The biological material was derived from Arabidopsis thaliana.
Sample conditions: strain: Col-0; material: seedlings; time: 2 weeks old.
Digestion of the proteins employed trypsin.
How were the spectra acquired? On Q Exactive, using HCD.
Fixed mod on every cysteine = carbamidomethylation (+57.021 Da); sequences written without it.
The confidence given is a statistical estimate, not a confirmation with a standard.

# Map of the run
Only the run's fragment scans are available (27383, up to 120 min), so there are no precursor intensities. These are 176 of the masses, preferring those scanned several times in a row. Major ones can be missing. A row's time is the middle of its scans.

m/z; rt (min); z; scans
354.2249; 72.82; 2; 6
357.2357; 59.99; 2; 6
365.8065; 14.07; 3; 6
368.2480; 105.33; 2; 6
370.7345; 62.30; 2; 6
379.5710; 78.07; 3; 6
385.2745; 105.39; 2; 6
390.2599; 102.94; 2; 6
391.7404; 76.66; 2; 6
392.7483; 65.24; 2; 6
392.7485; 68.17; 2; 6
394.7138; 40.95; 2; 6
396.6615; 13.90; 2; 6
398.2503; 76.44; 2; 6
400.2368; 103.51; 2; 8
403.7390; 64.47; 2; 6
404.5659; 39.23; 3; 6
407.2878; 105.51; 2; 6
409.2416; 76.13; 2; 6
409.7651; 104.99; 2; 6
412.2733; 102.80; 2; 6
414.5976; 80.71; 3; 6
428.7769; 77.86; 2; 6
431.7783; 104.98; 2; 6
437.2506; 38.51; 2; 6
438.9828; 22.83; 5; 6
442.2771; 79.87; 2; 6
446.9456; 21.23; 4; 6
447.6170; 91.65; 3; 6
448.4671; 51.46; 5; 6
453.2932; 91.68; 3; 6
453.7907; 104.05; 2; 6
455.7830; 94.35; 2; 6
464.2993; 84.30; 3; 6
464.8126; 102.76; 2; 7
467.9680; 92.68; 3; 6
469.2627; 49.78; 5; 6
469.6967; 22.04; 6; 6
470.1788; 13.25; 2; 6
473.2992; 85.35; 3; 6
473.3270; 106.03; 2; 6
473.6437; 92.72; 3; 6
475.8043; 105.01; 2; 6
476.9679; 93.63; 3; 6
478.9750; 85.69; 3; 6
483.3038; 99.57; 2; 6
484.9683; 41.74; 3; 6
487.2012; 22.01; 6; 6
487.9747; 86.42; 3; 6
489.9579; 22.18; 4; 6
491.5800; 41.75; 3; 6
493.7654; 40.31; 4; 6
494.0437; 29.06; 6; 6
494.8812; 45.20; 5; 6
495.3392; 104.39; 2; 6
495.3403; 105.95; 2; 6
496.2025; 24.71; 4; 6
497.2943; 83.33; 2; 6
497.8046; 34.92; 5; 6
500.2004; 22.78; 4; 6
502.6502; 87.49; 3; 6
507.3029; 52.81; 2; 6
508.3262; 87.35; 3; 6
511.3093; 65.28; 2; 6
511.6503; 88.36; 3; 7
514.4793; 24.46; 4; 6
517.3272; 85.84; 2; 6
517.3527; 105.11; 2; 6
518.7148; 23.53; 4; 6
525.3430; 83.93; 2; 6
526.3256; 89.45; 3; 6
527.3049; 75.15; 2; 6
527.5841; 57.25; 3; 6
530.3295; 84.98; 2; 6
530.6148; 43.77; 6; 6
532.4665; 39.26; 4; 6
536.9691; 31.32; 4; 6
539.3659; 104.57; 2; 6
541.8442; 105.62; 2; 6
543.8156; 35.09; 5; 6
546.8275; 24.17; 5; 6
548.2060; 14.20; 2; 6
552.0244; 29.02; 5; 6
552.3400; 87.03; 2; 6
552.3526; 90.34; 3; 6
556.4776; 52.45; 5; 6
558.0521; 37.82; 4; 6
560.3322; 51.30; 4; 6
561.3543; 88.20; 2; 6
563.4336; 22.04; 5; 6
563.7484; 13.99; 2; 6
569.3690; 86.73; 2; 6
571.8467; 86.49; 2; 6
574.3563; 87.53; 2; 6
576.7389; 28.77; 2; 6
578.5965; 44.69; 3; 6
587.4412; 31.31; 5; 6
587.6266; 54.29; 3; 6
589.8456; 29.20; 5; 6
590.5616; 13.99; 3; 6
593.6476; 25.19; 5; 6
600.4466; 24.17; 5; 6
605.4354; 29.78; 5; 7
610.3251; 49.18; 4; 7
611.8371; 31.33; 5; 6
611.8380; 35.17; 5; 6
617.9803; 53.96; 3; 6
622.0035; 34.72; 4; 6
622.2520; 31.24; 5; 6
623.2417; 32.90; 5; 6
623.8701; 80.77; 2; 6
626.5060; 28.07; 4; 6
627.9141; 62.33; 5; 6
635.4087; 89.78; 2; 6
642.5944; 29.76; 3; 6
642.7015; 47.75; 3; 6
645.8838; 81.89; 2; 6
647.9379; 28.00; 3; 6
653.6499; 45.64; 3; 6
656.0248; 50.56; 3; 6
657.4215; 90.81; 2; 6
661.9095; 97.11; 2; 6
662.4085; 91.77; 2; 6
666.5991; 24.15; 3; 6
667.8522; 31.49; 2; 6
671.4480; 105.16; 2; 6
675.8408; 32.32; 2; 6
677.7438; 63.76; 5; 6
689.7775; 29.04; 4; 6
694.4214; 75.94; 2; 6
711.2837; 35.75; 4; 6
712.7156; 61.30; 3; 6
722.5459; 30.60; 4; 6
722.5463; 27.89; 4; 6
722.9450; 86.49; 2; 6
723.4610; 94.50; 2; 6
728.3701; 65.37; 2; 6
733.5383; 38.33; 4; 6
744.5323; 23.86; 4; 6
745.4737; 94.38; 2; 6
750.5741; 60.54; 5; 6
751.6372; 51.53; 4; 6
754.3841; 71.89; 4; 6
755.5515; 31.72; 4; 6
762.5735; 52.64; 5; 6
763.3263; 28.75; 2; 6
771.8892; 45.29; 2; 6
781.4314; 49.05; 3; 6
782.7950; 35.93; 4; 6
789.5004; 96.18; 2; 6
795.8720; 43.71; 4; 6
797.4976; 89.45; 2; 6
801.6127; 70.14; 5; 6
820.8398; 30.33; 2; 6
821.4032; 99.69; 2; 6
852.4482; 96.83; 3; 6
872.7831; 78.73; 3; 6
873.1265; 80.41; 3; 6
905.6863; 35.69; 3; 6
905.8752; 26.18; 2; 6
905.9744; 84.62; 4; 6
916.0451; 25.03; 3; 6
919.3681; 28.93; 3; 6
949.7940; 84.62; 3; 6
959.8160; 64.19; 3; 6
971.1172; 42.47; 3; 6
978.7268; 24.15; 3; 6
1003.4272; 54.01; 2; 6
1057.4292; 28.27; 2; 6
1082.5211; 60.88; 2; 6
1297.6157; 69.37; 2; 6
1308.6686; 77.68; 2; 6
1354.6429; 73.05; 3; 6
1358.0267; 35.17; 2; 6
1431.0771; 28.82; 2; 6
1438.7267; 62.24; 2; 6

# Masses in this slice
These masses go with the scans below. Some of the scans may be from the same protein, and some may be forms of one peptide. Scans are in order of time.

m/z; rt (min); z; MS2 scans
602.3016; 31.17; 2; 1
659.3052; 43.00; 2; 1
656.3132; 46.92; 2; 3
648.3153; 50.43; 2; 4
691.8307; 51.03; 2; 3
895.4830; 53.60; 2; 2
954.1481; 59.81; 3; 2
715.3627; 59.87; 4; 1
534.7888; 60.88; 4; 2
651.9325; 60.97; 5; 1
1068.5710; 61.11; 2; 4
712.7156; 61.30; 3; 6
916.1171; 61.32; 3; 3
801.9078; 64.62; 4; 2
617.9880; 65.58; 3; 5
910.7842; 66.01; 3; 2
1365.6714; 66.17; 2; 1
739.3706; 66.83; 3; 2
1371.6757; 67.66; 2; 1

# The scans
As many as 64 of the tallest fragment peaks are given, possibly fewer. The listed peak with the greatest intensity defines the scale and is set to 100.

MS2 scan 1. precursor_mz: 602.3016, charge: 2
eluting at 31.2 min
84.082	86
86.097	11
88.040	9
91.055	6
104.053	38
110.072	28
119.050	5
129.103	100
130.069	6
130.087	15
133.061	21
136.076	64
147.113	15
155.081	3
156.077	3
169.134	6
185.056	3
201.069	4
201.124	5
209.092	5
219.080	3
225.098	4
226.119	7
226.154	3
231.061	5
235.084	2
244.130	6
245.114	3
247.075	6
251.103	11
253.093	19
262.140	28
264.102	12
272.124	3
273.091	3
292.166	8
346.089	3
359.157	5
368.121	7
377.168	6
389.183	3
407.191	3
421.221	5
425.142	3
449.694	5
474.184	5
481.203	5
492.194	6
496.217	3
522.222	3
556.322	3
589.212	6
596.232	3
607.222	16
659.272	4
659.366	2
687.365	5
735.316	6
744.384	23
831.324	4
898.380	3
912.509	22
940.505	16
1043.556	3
Assigned peaks:
y1: 133.06
y2: 264.10
b6: 556.32
b7: 687.37
b8: 744.38
b9(2+): 421.22
b10: 940.51
y2-17: 247.08
a7: 659.37
a10: 912.51
Imm-L/I: 86.10
Imm-M: 104.05
Suggested sequence: ALRGSAMGPVMN, 0.99
Protein: Coilin (COIL, Q8RWK8)

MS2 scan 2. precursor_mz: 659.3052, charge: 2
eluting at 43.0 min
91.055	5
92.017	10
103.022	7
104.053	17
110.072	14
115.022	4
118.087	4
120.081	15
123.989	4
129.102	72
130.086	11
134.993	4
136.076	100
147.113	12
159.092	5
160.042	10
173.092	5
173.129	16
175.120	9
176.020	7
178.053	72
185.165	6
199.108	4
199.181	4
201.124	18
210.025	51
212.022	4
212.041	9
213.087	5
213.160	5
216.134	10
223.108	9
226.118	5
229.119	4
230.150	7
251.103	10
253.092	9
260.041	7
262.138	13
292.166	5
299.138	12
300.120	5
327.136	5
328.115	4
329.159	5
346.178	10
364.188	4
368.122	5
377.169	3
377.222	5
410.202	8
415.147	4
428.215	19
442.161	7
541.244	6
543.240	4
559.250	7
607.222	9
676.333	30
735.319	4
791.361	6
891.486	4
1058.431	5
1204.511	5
Assigned peaks:
y1: 118.09
y3: 377.22
y6: 676.33
y7: 791.36
y9(2+): 559.25
y10: 1204.51
b2: 201.12
b3: 364.19
b3-18: 346.18
a2: 173.13
int. PDS: 300.12
int. DPD: 328.12
int. DPDS: 415.15
int. PDSK: 428.22
int. YYD: 442.16
Imm-M: 104.05
Imm-Y: 136.08
Suggested sequence: ISYYDPDSKMV, 0.90
Protein: Coilin (COIL, Q8RWK8)

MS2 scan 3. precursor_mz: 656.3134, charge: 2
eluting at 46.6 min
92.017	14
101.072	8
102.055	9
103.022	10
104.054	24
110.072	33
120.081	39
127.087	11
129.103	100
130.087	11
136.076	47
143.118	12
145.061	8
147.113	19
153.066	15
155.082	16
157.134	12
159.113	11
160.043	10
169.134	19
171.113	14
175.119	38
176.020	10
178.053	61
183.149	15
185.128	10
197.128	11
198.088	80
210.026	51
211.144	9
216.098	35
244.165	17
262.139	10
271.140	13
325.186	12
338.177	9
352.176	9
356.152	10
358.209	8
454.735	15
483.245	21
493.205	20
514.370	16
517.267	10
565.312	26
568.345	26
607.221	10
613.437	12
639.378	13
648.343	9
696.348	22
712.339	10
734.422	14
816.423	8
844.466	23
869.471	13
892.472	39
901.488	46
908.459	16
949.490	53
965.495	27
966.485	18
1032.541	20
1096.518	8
Assigned peaks:
y1: 175.12
y4: 565.31
y5: 696.35
y7: 892.47
y8: 949.49
y9: 1096.52
b2: 145.06
b3: 216.10
b3-18: 198.09
Imm-M: 104.05
Imm-Y: 136.08
Suggested sequence: GSAM(ox)GPVMNYLR, 0.50; else GSAMGPVM(ox)NYLR, 0.50
Localization is not certain.
Protein: Coilin (COIL, Q8RWK8)

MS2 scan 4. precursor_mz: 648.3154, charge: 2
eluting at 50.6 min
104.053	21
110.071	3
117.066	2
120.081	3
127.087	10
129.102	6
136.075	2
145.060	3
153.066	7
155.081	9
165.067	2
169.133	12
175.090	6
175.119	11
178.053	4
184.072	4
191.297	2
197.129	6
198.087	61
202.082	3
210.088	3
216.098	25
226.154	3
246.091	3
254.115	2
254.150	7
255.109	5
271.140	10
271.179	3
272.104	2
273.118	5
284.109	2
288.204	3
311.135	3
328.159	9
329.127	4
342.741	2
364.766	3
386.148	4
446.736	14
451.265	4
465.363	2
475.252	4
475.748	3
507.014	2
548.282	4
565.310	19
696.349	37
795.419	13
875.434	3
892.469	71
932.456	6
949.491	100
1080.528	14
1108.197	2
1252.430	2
Assigned peaks:
y1: 175.12
y2: 288.20
y3: 451.27
y4: 565.31
y5: 696.35
y6: 795.42
y7: 892.47
y7(2+): 446.74
y8: 949.49
y8(2+): 475.25
y9: 1080.53
b2: 145.06
b3: 216.10
y2-17: 271.18
y4-17: 548.28
y7-17: 875.43
y8-17: 932.46
b3-18: 198.09
b4-18: 329.13
b5-18: 386.15
a2: 117.07
int. GP-28: 127.09
int. GP: 155.08
int. PV-28: 169.13
int. PV: 197.13
int. MN: 246.09
int. GPV: 254.15
Imm-M: 104.05
Imm-Y: 136.08
Suggested sequence: GSAMGPVMNYLR, 0.99
Protein: Coilin (COIL, Q8RWK8)

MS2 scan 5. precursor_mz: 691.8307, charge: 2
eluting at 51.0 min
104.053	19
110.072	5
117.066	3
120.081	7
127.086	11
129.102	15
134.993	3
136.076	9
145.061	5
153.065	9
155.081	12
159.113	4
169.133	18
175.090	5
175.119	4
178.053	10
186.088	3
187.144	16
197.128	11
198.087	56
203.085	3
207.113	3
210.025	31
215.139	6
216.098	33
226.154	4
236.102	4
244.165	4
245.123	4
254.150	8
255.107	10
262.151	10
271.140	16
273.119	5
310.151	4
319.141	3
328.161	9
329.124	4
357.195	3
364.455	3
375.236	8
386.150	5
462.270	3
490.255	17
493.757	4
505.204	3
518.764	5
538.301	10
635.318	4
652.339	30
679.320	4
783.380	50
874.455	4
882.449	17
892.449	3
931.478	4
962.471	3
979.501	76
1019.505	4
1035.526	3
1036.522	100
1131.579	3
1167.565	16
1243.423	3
Against scan 4, this peptide measures about 87.03 Da heavier. Recurring here: that scan's b2 and b3. Shifted by that mass: that scan's y1 to 262.15 (y2 here), y2 to 375.24 (y3 here), y3 to 538.30 (y4 here), y4 to 652.34 (y5 here), y5 to 783.38 (y6 here).
Assigned peaks:
y2: 262.15
y3: 375.24
y4: 538.30
y5: 652.34
y6: 783.38
y7: 882.45
y8: 979.50
y8(2+): 490.26
y9: 1036.52
y9(2+): 518.76
y10: 1167.57
b2: 145.06
b3: 216.10
y2-17: 245.12
y5-17: 635.32
y8-17: 962.47
y9-17: 1019.51
b3-18: 198.09
b4-18: 329.12
b5-18: 386.15
a2: 117.07
int. GP-28: 127.09
int. GP: 155.08
int. PV-28: 169.13
int. AM-28: 175.09
int. PV: 197.13
int. AM: 203.09
int. GPV: 254.15
Imm-M: 104.05
Imm-Y: 136.08
Suggested sequence: GSAMGPVMNYLRS, 0.99
Protein: Coilin (COIL, Q8RWK8)

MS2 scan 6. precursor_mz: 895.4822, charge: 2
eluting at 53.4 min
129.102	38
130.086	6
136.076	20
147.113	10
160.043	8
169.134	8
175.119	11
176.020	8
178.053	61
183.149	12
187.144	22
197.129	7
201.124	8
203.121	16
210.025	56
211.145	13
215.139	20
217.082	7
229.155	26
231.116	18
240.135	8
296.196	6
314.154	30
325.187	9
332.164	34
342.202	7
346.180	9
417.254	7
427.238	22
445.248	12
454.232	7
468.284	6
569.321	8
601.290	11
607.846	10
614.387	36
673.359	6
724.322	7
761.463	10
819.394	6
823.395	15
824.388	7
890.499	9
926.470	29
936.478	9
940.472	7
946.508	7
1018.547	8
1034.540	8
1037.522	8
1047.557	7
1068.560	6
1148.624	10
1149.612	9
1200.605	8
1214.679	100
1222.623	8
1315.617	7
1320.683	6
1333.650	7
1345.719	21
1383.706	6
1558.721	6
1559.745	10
Assigned peaks:
y1: 147.11
y5: 614.39
y6: 761.46
y7: 890.50
y10: 1214.68
y10(2+): 607.85
y11: 1345.72
y11(2+): 673.36
b2: 231.12
b3: 332.16
b4: 445.25
y1-18: 129.10
y1-17: 130.09
b3-18: 314.15
b4-18: 427.24
a2: 203.12
a4: 417.25
int. PVQ: 325.19
int. TLM: 346.18
int. PVQE: 454.23
int. PIEK: 468.28
Suggested sequence: MVTLMPVQEFPIEKK, 0.99
Protein: Coilin (COIL, Q8RWK8)

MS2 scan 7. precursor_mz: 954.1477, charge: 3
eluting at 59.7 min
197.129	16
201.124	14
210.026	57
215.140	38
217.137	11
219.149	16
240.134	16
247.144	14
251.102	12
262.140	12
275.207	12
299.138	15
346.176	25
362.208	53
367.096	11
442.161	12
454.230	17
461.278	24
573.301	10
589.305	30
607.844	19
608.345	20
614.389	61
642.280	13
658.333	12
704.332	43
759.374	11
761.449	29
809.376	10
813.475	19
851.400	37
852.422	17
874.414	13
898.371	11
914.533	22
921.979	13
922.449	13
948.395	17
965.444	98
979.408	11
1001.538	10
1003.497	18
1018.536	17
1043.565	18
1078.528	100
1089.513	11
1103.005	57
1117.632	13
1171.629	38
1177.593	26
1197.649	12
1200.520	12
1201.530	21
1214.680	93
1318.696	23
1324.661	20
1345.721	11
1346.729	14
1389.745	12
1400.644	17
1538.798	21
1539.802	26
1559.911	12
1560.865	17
Assigned peaks:
y2: 275.21
y5: 614.39
y6: 761.45
y9: 1117.63
y10: 1214.68
y10(2+): 607.84
y11: 1345.72
b2: 201.12
b5: 642.28
b10: 1200.52
b12: 1400.64
y8-17: 1001.54
y10-17: 1197.65
b3-18: 346.18
int. YYD: 442.16
int. PVQE: 454.23
y10(2+) 13C: 608.35
b10 13C: 1201.53
y11 13C: 1346.73
Suggested sequence: ISYYDPDSKMVTLMPVQEFPIEKK as its M+2 isotope, 0.90
Protein: Coilin (COIL, Q8RWK8)

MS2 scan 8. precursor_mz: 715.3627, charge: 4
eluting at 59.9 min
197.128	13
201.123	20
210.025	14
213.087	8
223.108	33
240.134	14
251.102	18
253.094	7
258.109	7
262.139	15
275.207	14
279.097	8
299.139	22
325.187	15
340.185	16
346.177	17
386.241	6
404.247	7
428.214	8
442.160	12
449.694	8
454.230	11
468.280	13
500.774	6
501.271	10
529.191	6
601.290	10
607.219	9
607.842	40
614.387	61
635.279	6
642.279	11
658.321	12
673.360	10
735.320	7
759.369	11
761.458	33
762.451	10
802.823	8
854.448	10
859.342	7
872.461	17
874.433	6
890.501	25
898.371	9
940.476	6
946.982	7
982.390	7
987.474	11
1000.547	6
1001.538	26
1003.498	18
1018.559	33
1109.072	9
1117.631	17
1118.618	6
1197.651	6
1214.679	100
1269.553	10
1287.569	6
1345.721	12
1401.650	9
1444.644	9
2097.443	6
Relative to scan 6, the neutral mass is about 1068.47 Da heavier. Shared peaks include scan 6's y5, y6, y7, y10, y10(2+), y11 and y11(2+).
Assigned peaks:
y2: 275.21
y3: 404.25
y5: 614.39
y6: 761.46
y7: 890.50
y8: 1018.56
y8(3+): 340.19
y9: 1117.63
y10: 1214.68
y10(2+): 607.84
y11: 1345.72
y11(2+): 673.36
y19(2+): 1109.07
b2: 201.12
b5: 642.28
y3-18: 386.24
y8-18: 1000.55
y8-17: 1001.54
y8-18(2+): 500.77
y8-17(2+): 501.27
y10-17: 1197.65
b3-18: 346.18
int. PV: 197.13
int. DP: 213.09
int. SY-28: 223.11
int. SY: 251.10
int. QE: 258.11
int. YD: 279.10
int. PVQ: 325.19
int. PDSK: 428.21
int. YYD: 442.16
int. PVQE: 454.23
int. PIEK: 468.28
int. SYYD: 529.19
int. PDSKMV: 658.32
Suggested sequence: ISYYDPDSKMVTLMPVQEFPIEKK, 0.90
Protein: Coilin (COIL, Q8RWK8)

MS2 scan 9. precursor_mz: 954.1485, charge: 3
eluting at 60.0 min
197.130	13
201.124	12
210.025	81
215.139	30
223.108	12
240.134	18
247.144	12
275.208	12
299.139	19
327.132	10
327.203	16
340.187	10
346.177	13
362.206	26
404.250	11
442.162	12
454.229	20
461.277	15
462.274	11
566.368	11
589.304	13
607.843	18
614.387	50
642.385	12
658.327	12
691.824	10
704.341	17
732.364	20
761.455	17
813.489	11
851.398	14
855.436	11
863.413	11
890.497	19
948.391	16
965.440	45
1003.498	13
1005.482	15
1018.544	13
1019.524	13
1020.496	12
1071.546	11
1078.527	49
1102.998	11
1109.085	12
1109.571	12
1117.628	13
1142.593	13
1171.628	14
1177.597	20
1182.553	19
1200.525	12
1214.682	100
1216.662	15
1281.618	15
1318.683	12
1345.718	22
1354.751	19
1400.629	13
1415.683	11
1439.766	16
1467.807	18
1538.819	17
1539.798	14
Assigned peaks:
y2: 275.21
y3: 404.25
y5: 614.39
y6: 761.46
y7: 890.50
y9: 1117.63
y10: 1214.68
y10(2+): 607.84
y11: 1345.72
y19(2+): 1109.09
b2: 201.12
b10: 1200.53
b12: 1400.63
b3-18: 346.18
b12-18(2+): 691.82
int. PIE: 340.19
int. YYD: 442.16
int. PVQE: 454.23
int. PDSKMV: 658.33
Suggested sequence: ISYYDPDSKMVTLMPVQEFPIEKK as its M+2 isotope, 0.99
Protein: Coilin (COIL, Q8RWK8)

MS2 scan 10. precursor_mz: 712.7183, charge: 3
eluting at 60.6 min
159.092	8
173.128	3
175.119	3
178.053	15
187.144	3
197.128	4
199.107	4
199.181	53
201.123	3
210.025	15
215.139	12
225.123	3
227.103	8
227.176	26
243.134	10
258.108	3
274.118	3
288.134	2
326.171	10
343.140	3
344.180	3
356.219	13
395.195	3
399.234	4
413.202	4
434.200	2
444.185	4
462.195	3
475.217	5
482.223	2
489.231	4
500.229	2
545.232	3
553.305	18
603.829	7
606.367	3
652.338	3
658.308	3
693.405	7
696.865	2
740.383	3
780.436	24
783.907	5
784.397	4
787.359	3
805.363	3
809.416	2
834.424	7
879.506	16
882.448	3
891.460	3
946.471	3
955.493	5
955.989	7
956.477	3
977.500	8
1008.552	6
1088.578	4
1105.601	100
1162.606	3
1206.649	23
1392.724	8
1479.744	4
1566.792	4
Assigned peaks:
y5: 606.37
y6: 693.41
y7: 780.44
y8: 879.51
y9: 1008.55
y10: 1105.60
y10(2+): 553.31
y11: 1206.65
y11(2+): 603.83
y12: 1392.72
y12(2+): 696.87
y13: 1479.74
y13(2+): 740.38
y14: 1566.79
y14(2+): 783.91
y15(2+): 834.42
y17(2+): 955.49
b2: 227.18
b3: 356.22
y10-17: 1088.58
y16-17(2+): 882.45
y17-18(2+): 946.47
a2: 199.18
int. LT-28: 187.14
int. LT-18: 197.13
int. TP: 199.11
int. LT: 215.14
int. IE-18: 225.12
int. PE: 227.10
int. IE: 243.13
int. SW: 274.12
int. WT: 288.13
int. PEV: 326.17
int. ELT: 344.18
int. PEVS: 413.20
int. TSSW: 462.20
Imm-W: 159.09
y17(2+) 13C: 955.99
Suggested sequence: LIELTSSWTPEVSSFRVGK, 0.99
Protein: Coilin (COIL, Q8RWK8)

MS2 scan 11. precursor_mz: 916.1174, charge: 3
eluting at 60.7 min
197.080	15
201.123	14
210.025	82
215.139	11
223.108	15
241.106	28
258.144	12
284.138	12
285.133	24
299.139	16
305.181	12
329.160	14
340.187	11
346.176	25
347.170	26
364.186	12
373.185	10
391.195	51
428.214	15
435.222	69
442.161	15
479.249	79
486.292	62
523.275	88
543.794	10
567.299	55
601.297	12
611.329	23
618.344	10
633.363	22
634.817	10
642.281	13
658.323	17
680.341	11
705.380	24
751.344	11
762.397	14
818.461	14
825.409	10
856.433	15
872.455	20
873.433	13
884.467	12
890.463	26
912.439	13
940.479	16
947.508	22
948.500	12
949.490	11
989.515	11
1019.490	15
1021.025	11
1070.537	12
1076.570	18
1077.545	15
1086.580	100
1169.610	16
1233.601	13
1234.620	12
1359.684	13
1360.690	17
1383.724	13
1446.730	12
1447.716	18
Assigned peaks:
y4: 486.29
y5: 633.36
y6: 762.40
y7: 890.46
y8: 989.52
y9: 1086.58
y9(2+): 543.79
y10: 1233.60
b2: 201.12
b3: 364.19
b5: 642.28
y2-18: 258.14
y6-17(2+): 373.19
y7-18: 872.46
y7-17: 873.43
b3-18: 346.18
int. PIE: 340.19
int. PDSK: 428.21
int. YYD: 442.16
int. PVQEF: 601.30
int. PDSKMV: 658.32
Suggested sequence: ISYYDPDSKMVTLM(ox)PVQEFPIEK, 0.85; else ISYYDPDSKM(ox)VTLMPVQEFPIEK, 0.05
Localization is not certain.
Protein: Coilin (COIL, Q8RWK8)

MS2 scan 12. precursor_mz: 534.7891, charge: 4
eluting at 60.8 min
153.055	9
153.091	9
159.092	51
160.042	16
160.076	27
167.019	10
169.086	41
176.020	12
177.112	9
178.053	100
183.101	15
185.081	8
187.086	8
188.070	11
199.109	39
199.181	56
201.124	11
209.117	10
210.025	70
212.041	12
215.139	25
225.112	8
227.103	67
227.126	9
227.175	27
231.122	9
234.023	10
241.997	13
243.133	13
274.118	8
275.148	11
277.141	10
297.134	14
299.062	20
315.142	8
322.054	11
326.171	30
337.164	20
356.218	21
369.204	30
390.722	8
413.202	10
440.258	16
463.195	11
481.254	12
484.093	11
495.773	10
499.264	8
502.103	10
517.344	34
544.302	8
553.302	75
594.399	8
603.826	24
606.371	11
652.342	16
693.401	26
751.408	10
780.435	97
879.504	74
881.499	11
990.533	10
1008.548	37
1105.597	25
The same neutral mass as scan 10, in a different charge state and at about the same time. The peaks in common include that scan's y5, y6, y7, y8, y9, y10, y10(2+) and y11(2+).
Assigned peaks:
y5: 606.37
y6: 693.40
y7: 780.44
y7(2+): 390.72
y8: 879.50
y8(2+): 440.26
y9: 1008.55
y10: 1105.60
y10(2+): 553.30
y10(3+): 369.20
y11(2+): 603.83
b2: 227.18
b3: 356.22
y9-18: 990.53
y9-18(2+): 495.77
y10-18(2+): 544.30
a2: 199.18
int. TP: 199.11
int. LT: 215.14
int. PE: 227.10
int. IE: 243.13
int. SW: 274.12
int. PEV: 326.17
int. PEVS: 413.20
Imm-W: 159.09
Suggested sequence: LIELTSSWTPEVSSFRVGK, 0.99
Protein: Coilin (COIL, Q8RWK8)

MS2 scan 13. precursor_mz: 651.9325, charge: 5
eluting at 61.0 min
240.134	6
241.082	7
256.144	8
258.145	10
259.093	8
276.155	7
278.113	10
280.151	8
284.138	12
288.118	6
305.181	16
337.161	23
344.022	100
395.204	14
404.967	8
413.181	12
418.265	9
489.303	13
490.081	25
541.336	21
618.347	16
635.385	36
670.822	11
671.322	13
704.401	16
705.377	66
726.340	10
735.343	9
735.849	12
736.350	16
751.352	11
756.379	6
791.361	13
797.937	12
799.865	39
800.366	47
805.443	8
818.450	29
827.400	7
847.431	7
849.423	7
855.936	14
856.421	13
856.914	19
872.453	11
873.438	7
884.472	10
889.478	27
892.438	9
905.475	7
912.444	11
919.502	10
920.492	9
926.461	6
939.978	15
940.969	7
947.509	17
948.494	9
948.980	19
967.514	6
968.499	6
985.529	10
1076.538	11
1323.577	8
Assigned peaks:
y3: 305.18
y4: 418.27
y5: 489.30
y6: 618.35
y7: 705.38
y8: 818.45
y9: 947.51
y10: 1076.54
b8: 884.47
b9: 985.53
b16(2+): 855.94
b17(2+): 905.48
b18(2+): 948.98
b9-18: 967.51
b9-17: 968.50
b16-17(2+): 847.43
b18-18(2+): 939.98
int. SEA: 288.12
int. PWE: 413.18
Suggested sequence: LSANKELQTPAKENGEVSPWEELSEALSAK, 0.90
Protein: Coilin (COIL, Q8RWK8)

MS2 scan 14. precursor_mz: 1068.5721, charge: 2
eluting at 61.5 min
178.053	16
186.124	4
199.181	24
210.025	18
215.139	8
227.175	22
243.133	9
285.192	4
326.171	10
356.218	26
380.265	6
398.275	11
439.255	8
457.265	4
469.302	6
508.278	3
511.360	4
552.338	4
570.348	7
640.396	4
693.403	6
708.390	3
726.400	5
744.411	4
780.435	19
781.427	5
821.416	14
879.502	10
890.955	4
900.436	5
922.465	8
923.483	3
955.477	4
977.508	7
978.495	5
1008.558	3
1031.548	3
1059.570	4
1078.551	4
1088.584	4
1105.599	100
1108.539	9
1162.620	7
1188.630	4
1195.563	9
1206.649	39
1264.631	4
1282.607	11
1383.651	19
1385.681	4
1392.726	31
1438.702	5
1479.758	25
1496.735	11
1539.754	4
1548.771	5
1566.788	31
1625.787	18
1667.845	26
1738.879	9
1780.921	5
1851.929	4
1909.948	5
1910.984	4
The same neutral mass as scan 12, in a different charge state. Recurring here: scan 12's b2, b3, y6, y7, y8 and y10.
Assigned peaks:
y6: 693.40
y7: 780.44
y8: 879.50
y10: 1105.60
y11: 1206.65
y12: 1392.73
y13: 1479.76
y14: 1566.79
y15: 1667.85
y16: 1780.92
y16(2+): 890.96
y17: 1909.95
y17(2+): 955.48
b2: 227.18
b3: 356.22
b4: 469.30
b5: 570.35
b7: 744.41
b9: 1031.55
y2-18: 186.12
y3-18: 285.19
y11-18: 1188.63
y14-18: 1548.77
b5-18: 552.34
b7-18: 726.40
a2: 199.18
prec-18(2+): 1059.57
int. LT: 215.14
int. IE: 243.13
int. PEV: 326.17
int. IELT: 457.27
Suggested sequence: LIELTSSWTPEVSSFRVGK, 0.99
Protein: Coilin (COIL, Q8RWK8)

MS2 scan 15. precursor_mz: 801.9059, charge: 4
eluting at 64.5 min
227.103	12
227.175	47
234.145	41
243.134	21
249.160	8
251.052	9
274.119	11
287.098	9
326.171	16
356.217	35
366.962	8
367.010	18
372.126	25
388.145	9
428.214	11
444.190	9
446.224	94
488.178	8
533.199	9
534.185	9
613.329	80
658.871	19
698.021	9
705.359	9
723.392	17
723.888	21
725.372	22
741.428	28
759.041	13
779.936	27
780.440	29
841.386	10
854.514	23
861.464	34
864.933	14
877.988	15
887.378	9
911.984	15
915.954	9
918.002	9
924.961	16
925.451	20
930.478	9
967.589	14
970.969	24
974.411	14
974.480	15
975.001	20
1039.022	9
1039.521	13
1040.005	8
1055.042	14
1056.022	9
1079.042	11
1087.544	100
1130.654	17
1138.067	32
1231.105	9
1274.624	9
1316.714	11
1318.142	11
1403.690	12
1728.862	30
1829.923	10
Against scan 10, the neutral mass is about 1068.46 Da heavier. Recurring here: scan 10's b2 and b3. Moved by the same mass, divided by the ion's charge: scan 10's y10(2+) to 1087.54 (y19(2+) here), y11(2+) to 1138.07 (y20(2+) here), y12(2+) to 1231.11 (y21(2+) here), y13(2+) to 1274.62 (y22(2+) here), y14(2+) to 1318.14 (y23(2+) here).
Assigned peaks:
y2: 234.15
y4: 446.22
y7: 887.38
y7(2+): 444.19
y8: 974.41
y16(2+): 924.96
y18(2+): 1039.02
y19(2+): 1087.54
y19(3+): 725.37
y20(2+): 1138.07
y20(3+): 759.04
y21(2+): 1231.11
y22(2+): 1274.62
y23(2+): 1318.14
b2: 227.18
b3: 356.22
y4-18: 428.21
y16-18(2+): 915.95
int. PE: 227.10
int. IE: 243.13
int. SW: 274.12
int. PEV: 326.17
y18(2+) 13C: 1039.52
Suggested sequence: LIELTSSWTPEVSSFRVGKISYYDPDSK, 0.99
Protein: Coilin (COIL, Q8RWK8)

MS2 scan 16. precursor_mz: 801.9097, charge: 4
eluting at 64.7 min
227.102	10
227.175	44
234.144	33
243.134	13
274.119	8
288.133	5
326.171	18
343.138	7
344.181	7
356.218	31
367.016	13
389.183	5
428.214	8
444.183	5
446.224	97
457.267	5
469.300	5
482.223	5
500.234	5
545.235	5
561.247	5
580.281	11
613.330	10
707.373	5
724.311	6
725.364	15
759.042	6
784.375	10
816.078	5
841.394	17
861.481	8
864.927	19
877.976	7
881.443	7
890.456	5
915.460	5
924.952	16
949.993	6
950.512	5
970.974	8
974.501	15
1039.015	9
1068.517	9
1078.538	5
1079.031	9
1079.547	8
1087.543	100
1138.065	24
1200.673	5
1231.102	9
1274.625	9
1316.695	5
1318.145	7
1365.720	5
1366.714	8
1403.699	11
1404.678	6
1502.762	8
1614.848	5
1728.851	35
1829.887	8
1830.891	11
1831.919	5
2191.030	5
Same precursor as scan 15 and at about the same time. The peaks in common include scan 15's y18(2+), y19(2+), y19(3+), y20(2+), y20(3+), y21(2+), y22(2+) and y23(2+).
Assigned peaks:
y2: 234.14
y4: 446.22
y5: 561.25
y6: 724.31
y15(2+): 881.44
y16(2+): 924.95
y17(2+): 974.50
y18(2+): 1039.02
y19(2+): 1087.54
y19(3+): 725.36
y20(2+): 1138.07
y20(3+): 759.04
y21(2+): 1231.10
y22(2+): 1274.63
y23(2+): 1318.15
b2: 227.18
b3: 356.22
b4: 469.30
y4-18: 428.21
y16-18: 1830.89
y19-18(2+): 1078.54
y19-17(2+): 1079.03
int. PE: 227.10
int. IE: 243.13
int. SW: 274.12
int. WT: 288.13
int. PEV: 326.17
int. ELT: 344.18
int. IELT: 457.27
int. PEVSS: 500.23
Suggested sequence: LIELTSSWTPEVSSFRVGKISYYDPDSK, 0.99
Protein: Coilin (COIL, Q8RWK8)

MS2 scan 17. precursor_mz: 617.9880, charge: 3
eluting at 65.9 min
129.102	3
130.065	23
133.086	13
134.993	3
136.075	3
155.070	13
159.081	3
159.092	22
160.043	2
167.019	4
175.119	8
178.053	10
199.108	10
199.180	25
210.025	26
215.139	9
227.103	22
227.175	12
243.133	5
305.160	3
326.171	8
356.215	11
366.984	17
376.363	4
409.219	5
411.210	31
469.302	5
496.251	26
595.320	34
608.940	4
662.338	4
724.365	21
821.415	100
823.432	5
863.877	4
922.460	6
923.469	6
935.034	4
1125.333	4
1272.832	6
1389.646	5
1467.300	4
Compared with scan 12, this peptide measures about 284.19 Da lighter. Shared peaks include scan 12's b2 and b3. Moved by the same mass: scan 12's y6 to 409.22 (y3 here), y7 to 496.25 (y4 here), y8 to 595.32 (y5 here), y9 to 724.37 (y6 here), y10 to 821.42 (y7 here).
Assigned peaks:
y1: 175.12
y3: 409.22
y4: 496.25
y5: 595.32
y6: 724.37
y7: 821.42
y7(2+): 411.21
y8: 922.46
b2: 227.18
b3: 356.22
b4: 469.30
y2-17: 305.16
a2: 199.18
int. TP: 199.11
int. LT: 215.14
int. PE: 227.10
int. IE: 243.13
int. PEV: 326.17
Imm-W: 159.09
y8 13C: 923.47
Suggested sequence: LIELTSSWTPEVSSFR, 0.99
Protein: Coilin (COIL, Q8RWK8)

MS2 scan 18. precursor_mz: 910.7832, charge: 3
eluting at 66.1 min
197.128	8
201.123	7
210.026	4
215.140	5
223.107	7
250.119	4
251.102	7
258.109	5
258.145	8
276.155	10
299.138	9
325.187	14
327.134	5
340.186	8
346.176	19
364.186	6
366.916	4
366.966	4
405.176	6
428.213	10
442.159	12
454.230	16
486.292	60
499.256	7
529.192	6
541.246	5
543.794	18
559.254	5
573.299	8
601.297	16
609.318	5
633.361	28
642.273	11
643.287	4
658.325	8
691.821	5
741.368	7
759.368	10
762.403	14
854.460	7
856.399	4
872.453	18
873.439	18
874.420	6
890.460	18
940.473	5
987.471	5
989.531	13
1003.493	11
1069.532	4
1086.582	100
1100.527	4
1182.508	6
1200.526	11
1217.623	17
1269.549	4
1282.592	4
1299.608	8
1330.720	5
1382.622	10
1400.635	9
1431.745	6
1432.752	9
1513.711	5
Relative to scan 11, this peptide measures about 16.00 Da lighter. Shared peaks include that scan's b5, y4, y5, y6, y7, y8, y9 and y9(2+). Shifted by that mass: scan 11's y10 to 1217.62.
Assigned peaks:
y2: 276.16
y4: 486.29
y5: 633.36
y6: 762.40
y7: 890.46
y8: 989.53
y9: 1086.58
y9(2+): 543.79
y10: 1217.62
y10(2+): 609.32
y11: 1330.72
y12: 1431.75
b2: 201.12
b3: 364.19
b5: 642.27
b10: 1200.53
b12: 1400.64
b13: 1513.71
y2-18: 258.15
y7-18: 872.45
y7-17: 873.44
b3-18: 346.18
b10-18: 1182.51
b12-18: 1382.62
b12-18(2+): 691.82
int. PV: 197.13
int. TL: 215.14
int. SY-28: 223.11
int. SY: 251.10
int. QE: 258.11
int. YY-28: 299.14
int. PVQ: 325.19
int. YY: 327.13
int. PIE: 340.19
int. QEF: 405.18
int. PDSK: 428.21
int. YYD: 442.16
int. PVQE: 454.23
int. SYYD: 529.19
int. PDSKM: 559.25
int. PVQEF: 601.30
int. PDSKMV: 658.33
y12 13C: 1432.75
Suggested sequence: ISYYDPDSKMVTLMPVQEFPIEK, 0.99
Protein: Coilin (COIL, Q8RWK8)

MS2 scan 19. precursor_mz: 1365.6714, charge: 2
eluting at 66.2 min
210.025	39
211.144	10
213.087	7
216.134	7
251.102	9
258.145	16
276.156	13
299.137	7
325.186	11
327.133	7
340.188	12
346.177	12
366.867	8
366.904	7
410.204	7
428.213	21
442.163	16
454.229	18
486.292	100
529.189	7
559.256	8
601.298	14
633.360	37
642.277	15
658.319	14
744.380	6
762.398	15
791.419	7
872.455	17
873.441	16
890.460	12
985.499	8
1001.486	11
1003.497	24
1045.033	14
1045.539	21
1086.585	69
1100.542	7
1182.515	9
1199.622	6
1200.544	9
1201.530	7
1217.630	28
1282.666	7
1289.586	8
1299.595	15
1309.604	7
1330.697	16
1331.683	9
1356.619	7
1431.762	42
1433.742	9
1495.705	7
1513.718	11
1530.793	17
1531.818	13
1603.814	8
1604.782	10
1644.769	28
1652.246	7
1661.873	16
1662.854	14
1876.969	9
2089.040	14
Same neutral mass as scan 18, at another charge and at about the same time. The peaks in common include scan 18's y4, y5, y6, y7, y9, y10, y11 and y12.
Assigned peaks:
y2: 276.16
y4: 486.29
y5: 633.36
y6: 762.40
y7: 890.46
y9: 1086.59
y10: 1217.63
y11: 1330.70
y12: 1431.76
y14: 1661.87
y16: 1876.97
y18: 2089.04
y18(2+): 1045.03
b5: 642.28
b10: 1200.54
b11: 1299.60
b13: 1513.72
b14: 1644.77
y2-18: 258.15
y6-18: 744.38
y7-18: 872.46
y7-17: 873.44
y10-18: 1199.62
b3-18: 346.18
b10-18: 1182.52
b13-18: 1495.71
int. PI: 211.14
int. DP: 213.09
int. SK: 216.13
int. SY: 251.10
int. YY-28: 299.14
int. PVQ: 325.19
int. YY: 327.13
int. PIE: 340.19
int. PDSK: 428.21
int. YYD: 442.16
int. PVQE: 454.23
int. SYYD: 529.19
int. PDSKM: 559.26
int. PVQEF: 601.30
int. PDSKMV: 658.32
y18(2+) 13C: 1045.54
Suggested sequence: ISYYDPDSKMVTLMPVQEFPIEK, 0.99
Protein: Coilin (COIL, Q8RWK8)

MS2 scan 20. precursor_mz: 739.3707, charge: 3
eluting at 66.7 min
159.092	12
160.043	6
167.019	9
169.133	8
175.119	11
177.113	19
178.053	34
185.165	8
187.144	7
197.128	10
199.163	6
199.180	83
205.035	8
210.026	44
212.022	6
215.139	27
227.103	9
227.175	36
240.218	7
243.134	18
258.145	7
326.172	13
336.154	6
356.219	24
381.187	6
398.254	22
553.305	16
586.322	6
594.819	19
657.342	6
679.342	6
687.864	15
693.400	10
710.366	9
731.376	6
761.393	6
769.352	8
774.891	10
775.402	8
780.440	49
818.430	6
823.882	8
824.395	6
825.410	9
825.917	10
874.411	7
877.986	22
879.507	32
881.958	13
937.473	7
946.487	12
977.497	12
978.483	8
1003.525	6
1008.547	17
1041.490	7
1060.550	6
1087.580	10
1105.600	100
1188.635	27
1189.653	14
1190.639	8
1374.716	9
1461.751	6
Compared with scan 10, this peptide measures about 79.96 Da heavier. Recurring here: scan 10's b2, b3, y6, y7, y8, y9, y10 and y10(2+). Moved by the same mass, divided by the ion's charge: that scan's y14(2+) to 823.88, y15(2+) to 874.41.
Assigned peaks:
y6: 693.40
y7: 780.44
y8: 879.51
y9: 1008.55
y10: 1105.60
y10(2+): 553.31
y14(2+): 823.88
y15(2+): 874.41
b2: 227.18
b3: 356.22
y10-18: 1087.58
y11-98: 1188.64
y11-98(2+): 594.82
y12-98: 1374.72
y12-98(2+): 687.86
y13-98: 1461.75
y13-98(2+): 731.38
y14-98(2+): 774.89
y15-98(2+): 825.41
y16-98(2+): 881.96
y17-98(2+): 946.49
a2: 199.18
int. LT-28: 187.14
int. LT-18: 197.13
int. LT: 215.14
int. PE: 227.10
int. IE: 243.13
int. PEV: 326.17
Imm-W: 159.09
y15-98(2+) 13C: 825.92
Suggested sequence: LIELTSSWT(ph)PEVSSFRVGK, 0.99
Protein: Coilin (COIL, Q8RWK8)

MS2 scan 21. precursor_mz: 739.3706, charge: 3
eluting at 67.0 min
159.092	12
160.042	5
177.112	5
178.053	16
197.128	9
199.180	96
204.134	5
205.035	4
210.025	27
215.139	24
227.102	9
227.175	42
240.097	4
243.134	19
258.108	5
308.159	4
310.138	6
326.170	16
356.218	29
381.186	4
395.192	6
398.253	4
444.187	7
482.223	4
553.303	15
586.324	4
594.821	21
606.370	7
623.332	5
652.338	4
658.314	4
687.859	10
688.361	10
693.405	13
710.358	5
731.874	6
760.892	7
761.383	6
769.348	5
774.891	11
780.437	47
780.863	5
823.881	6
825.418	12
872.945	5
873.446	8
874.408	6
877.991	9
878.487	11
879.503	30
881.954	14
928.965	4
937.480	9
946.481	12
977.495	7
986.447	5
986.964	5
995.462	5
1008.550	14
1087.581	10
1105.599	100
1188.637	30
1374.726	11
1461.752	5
Same precursor as scan 20 and at about the same time. Shared peaks include that scan's y6, y7, y8, y9, y10, y10(2+), y14(2+) and y15(2+).
Assigned peaks:
y2: 204.13
y5: 606.37
y6: 693.41
y7: 780.44
y8: 879.50
y9: 1008.55
y10: 1105.60
y10(2+): 553.30
y14(2+): 823.88
y15(2+): 874.41
y17(2+): 995.46
b2: 227.18
b3: 356.22
y10-18: 1087.58
y11-98: 1188.64
y11-98(2+): 594.82
y12-98: 1374.73
y12-98(2+): 687.86
y13-98: 1461.75
y14-98(2+): 774.89
y15-98(2+): 825.42
y16-98(2+): 881.95
y17-98(2+): 946.48
y17-17(2+): 986.96
a2: 199.18
int. LT-18: 197.13
int. LT: 215.14
int. PE: 227.10
int. IE: 243.13
int. PEV-18: 308.16
int. PEV: 326.17
Imm-W: 159.09
y12-98(2+) 13C: 688.36
Suggested sequence: LIELTSSWT(ph)PEVSSFRVGK, 0.99
Protein: Coilin (COIL, Q8RWK8)

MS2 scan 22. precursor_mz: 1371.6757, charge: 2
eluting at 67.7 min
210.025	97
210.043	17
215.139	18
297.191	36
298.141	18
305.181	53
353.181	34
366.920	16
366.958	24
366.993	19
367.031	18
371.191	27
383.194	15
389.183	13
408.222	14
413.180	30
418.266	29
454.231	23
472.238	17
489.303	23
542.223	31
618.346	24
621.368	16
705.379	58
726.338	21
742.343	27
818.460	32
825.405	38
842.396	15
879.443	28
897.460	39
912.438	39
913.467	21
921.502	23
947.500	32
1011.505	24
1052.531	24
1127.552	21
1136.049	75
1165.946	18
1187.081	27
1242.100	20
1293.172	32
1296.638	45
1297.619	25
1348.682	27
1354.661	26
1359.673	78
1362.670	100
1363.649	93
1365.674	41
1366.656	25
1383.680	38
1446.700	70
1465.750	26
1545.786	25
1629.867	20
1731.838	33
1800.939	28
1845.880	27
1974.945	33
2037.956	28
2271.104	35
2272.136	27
Compared with scan 13, the neutral mass is about 513.29 Da lighter. Recurring here: that scan's y3, y4, y5, y6, y7, y8 and y9. Shifted by that mass: scan 13's b8 to 371.19 (b3 here), b9 to 472.24 (b4 here).
Assigned peaks:
y3: 305.18
y4: 418.27
y5: 489.30
y6: 618.35
y7: 705.38
y8: 818.46
y9: 947.50
y12: 1359.67
y13: 1446.70
y14: 1545.79
y16: 1731.84
y17: 1845.88
y18: 1974.95
y21: 2271.10
y21(2+): 1136.05
b3: 371.19
b4: 472.24
b8: 897.46
b9: 1011.51
b12: 1296.64
b13: 1383.68
b18: 2037.96
y21-17(2+): 1127.55
y23-17(2+): 1242.10
b3-18: 353.18
b4-18: 454.23
b8-18: 879.44
b13-18: 1365.67
b13-17: 1366.66
a2: 215.14
prec-18(2+): 1362.67
int. PAK: 297.19
int. PWE: 413.18
int. PWEE: 542.22
int. PWEELS: 742.34
Suggested sequence: ELQTPAKENGEVSPWEELSEALSAK, 0.99
Protein: Coilin (COIL, Q8RWK8)

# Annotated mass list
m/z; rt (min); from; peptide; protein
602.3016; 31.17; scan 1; ALRGSAMGPVMN; COIL
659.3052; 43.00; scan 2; ISYYDPDSKMV; COIL
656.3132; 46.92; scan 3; GSAM(ox)GPVMNYLR (site uncertain); COIL
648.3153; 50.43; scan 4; GSAMGPVMNYLR; COIL
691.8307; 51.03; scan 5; GSAMGPVMNYLRS; COIL
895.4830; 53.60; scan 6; MVTLMPVQEFPIEKK; COIL
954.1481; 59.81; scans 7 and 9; ISYYDPDSKMVTLMPVQEFPIEKK as its M+2 isotope; COIL
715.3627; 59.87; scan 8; ISYYDPDSKMVTLMPVQEFPIEKK; COIL
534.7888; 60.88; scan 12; LIELTSSWTPEVSSFRVGK; COIL
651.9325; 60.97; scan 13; LSANKELQTPAKENGEVSPWEELSEALSAK; COIL
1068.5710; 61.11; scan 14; LIELTSSWTPEVSSFRVGK; COIL
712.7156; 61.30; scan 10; LIELTSSWTPEVSSFRVGK; COIL
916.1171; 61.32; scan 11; ISYYDPDSKMVTLM(ox)PVQEFPIEK (site uncertain); COIL
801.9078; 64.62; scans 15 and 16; LIELTSSWTPEVSSFRVGKISYYDPDSK; COIL
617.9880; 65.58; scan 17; LIELTSSWTPEVSSFR; COIL
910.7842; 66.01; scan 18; ISYYDPDSKMVTLMPVQEFPIEK; COIL
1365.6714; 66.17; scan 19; ISYYDPDSKMVTLMPVQEFPIEK; COIL
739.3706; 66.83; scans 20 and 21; LIELTSSWT(ph)PEVSSFRVGK; COIL
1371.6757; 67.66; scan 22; ELQTPAKENGEVSPWEELSEALSAK; COIL

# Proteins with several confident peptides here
- Scans 1, 2, 3, 4, 5, 6, 7, 8, 9, 10, 11, 12, 13, 14, 15, 16, 17, 18, 19, 20, 21 and 22: 12 peptides of Coilin (COIL, Q8RWK8). These scans cover residues 430-472, 534-563 and 589-604 of its 608 residues.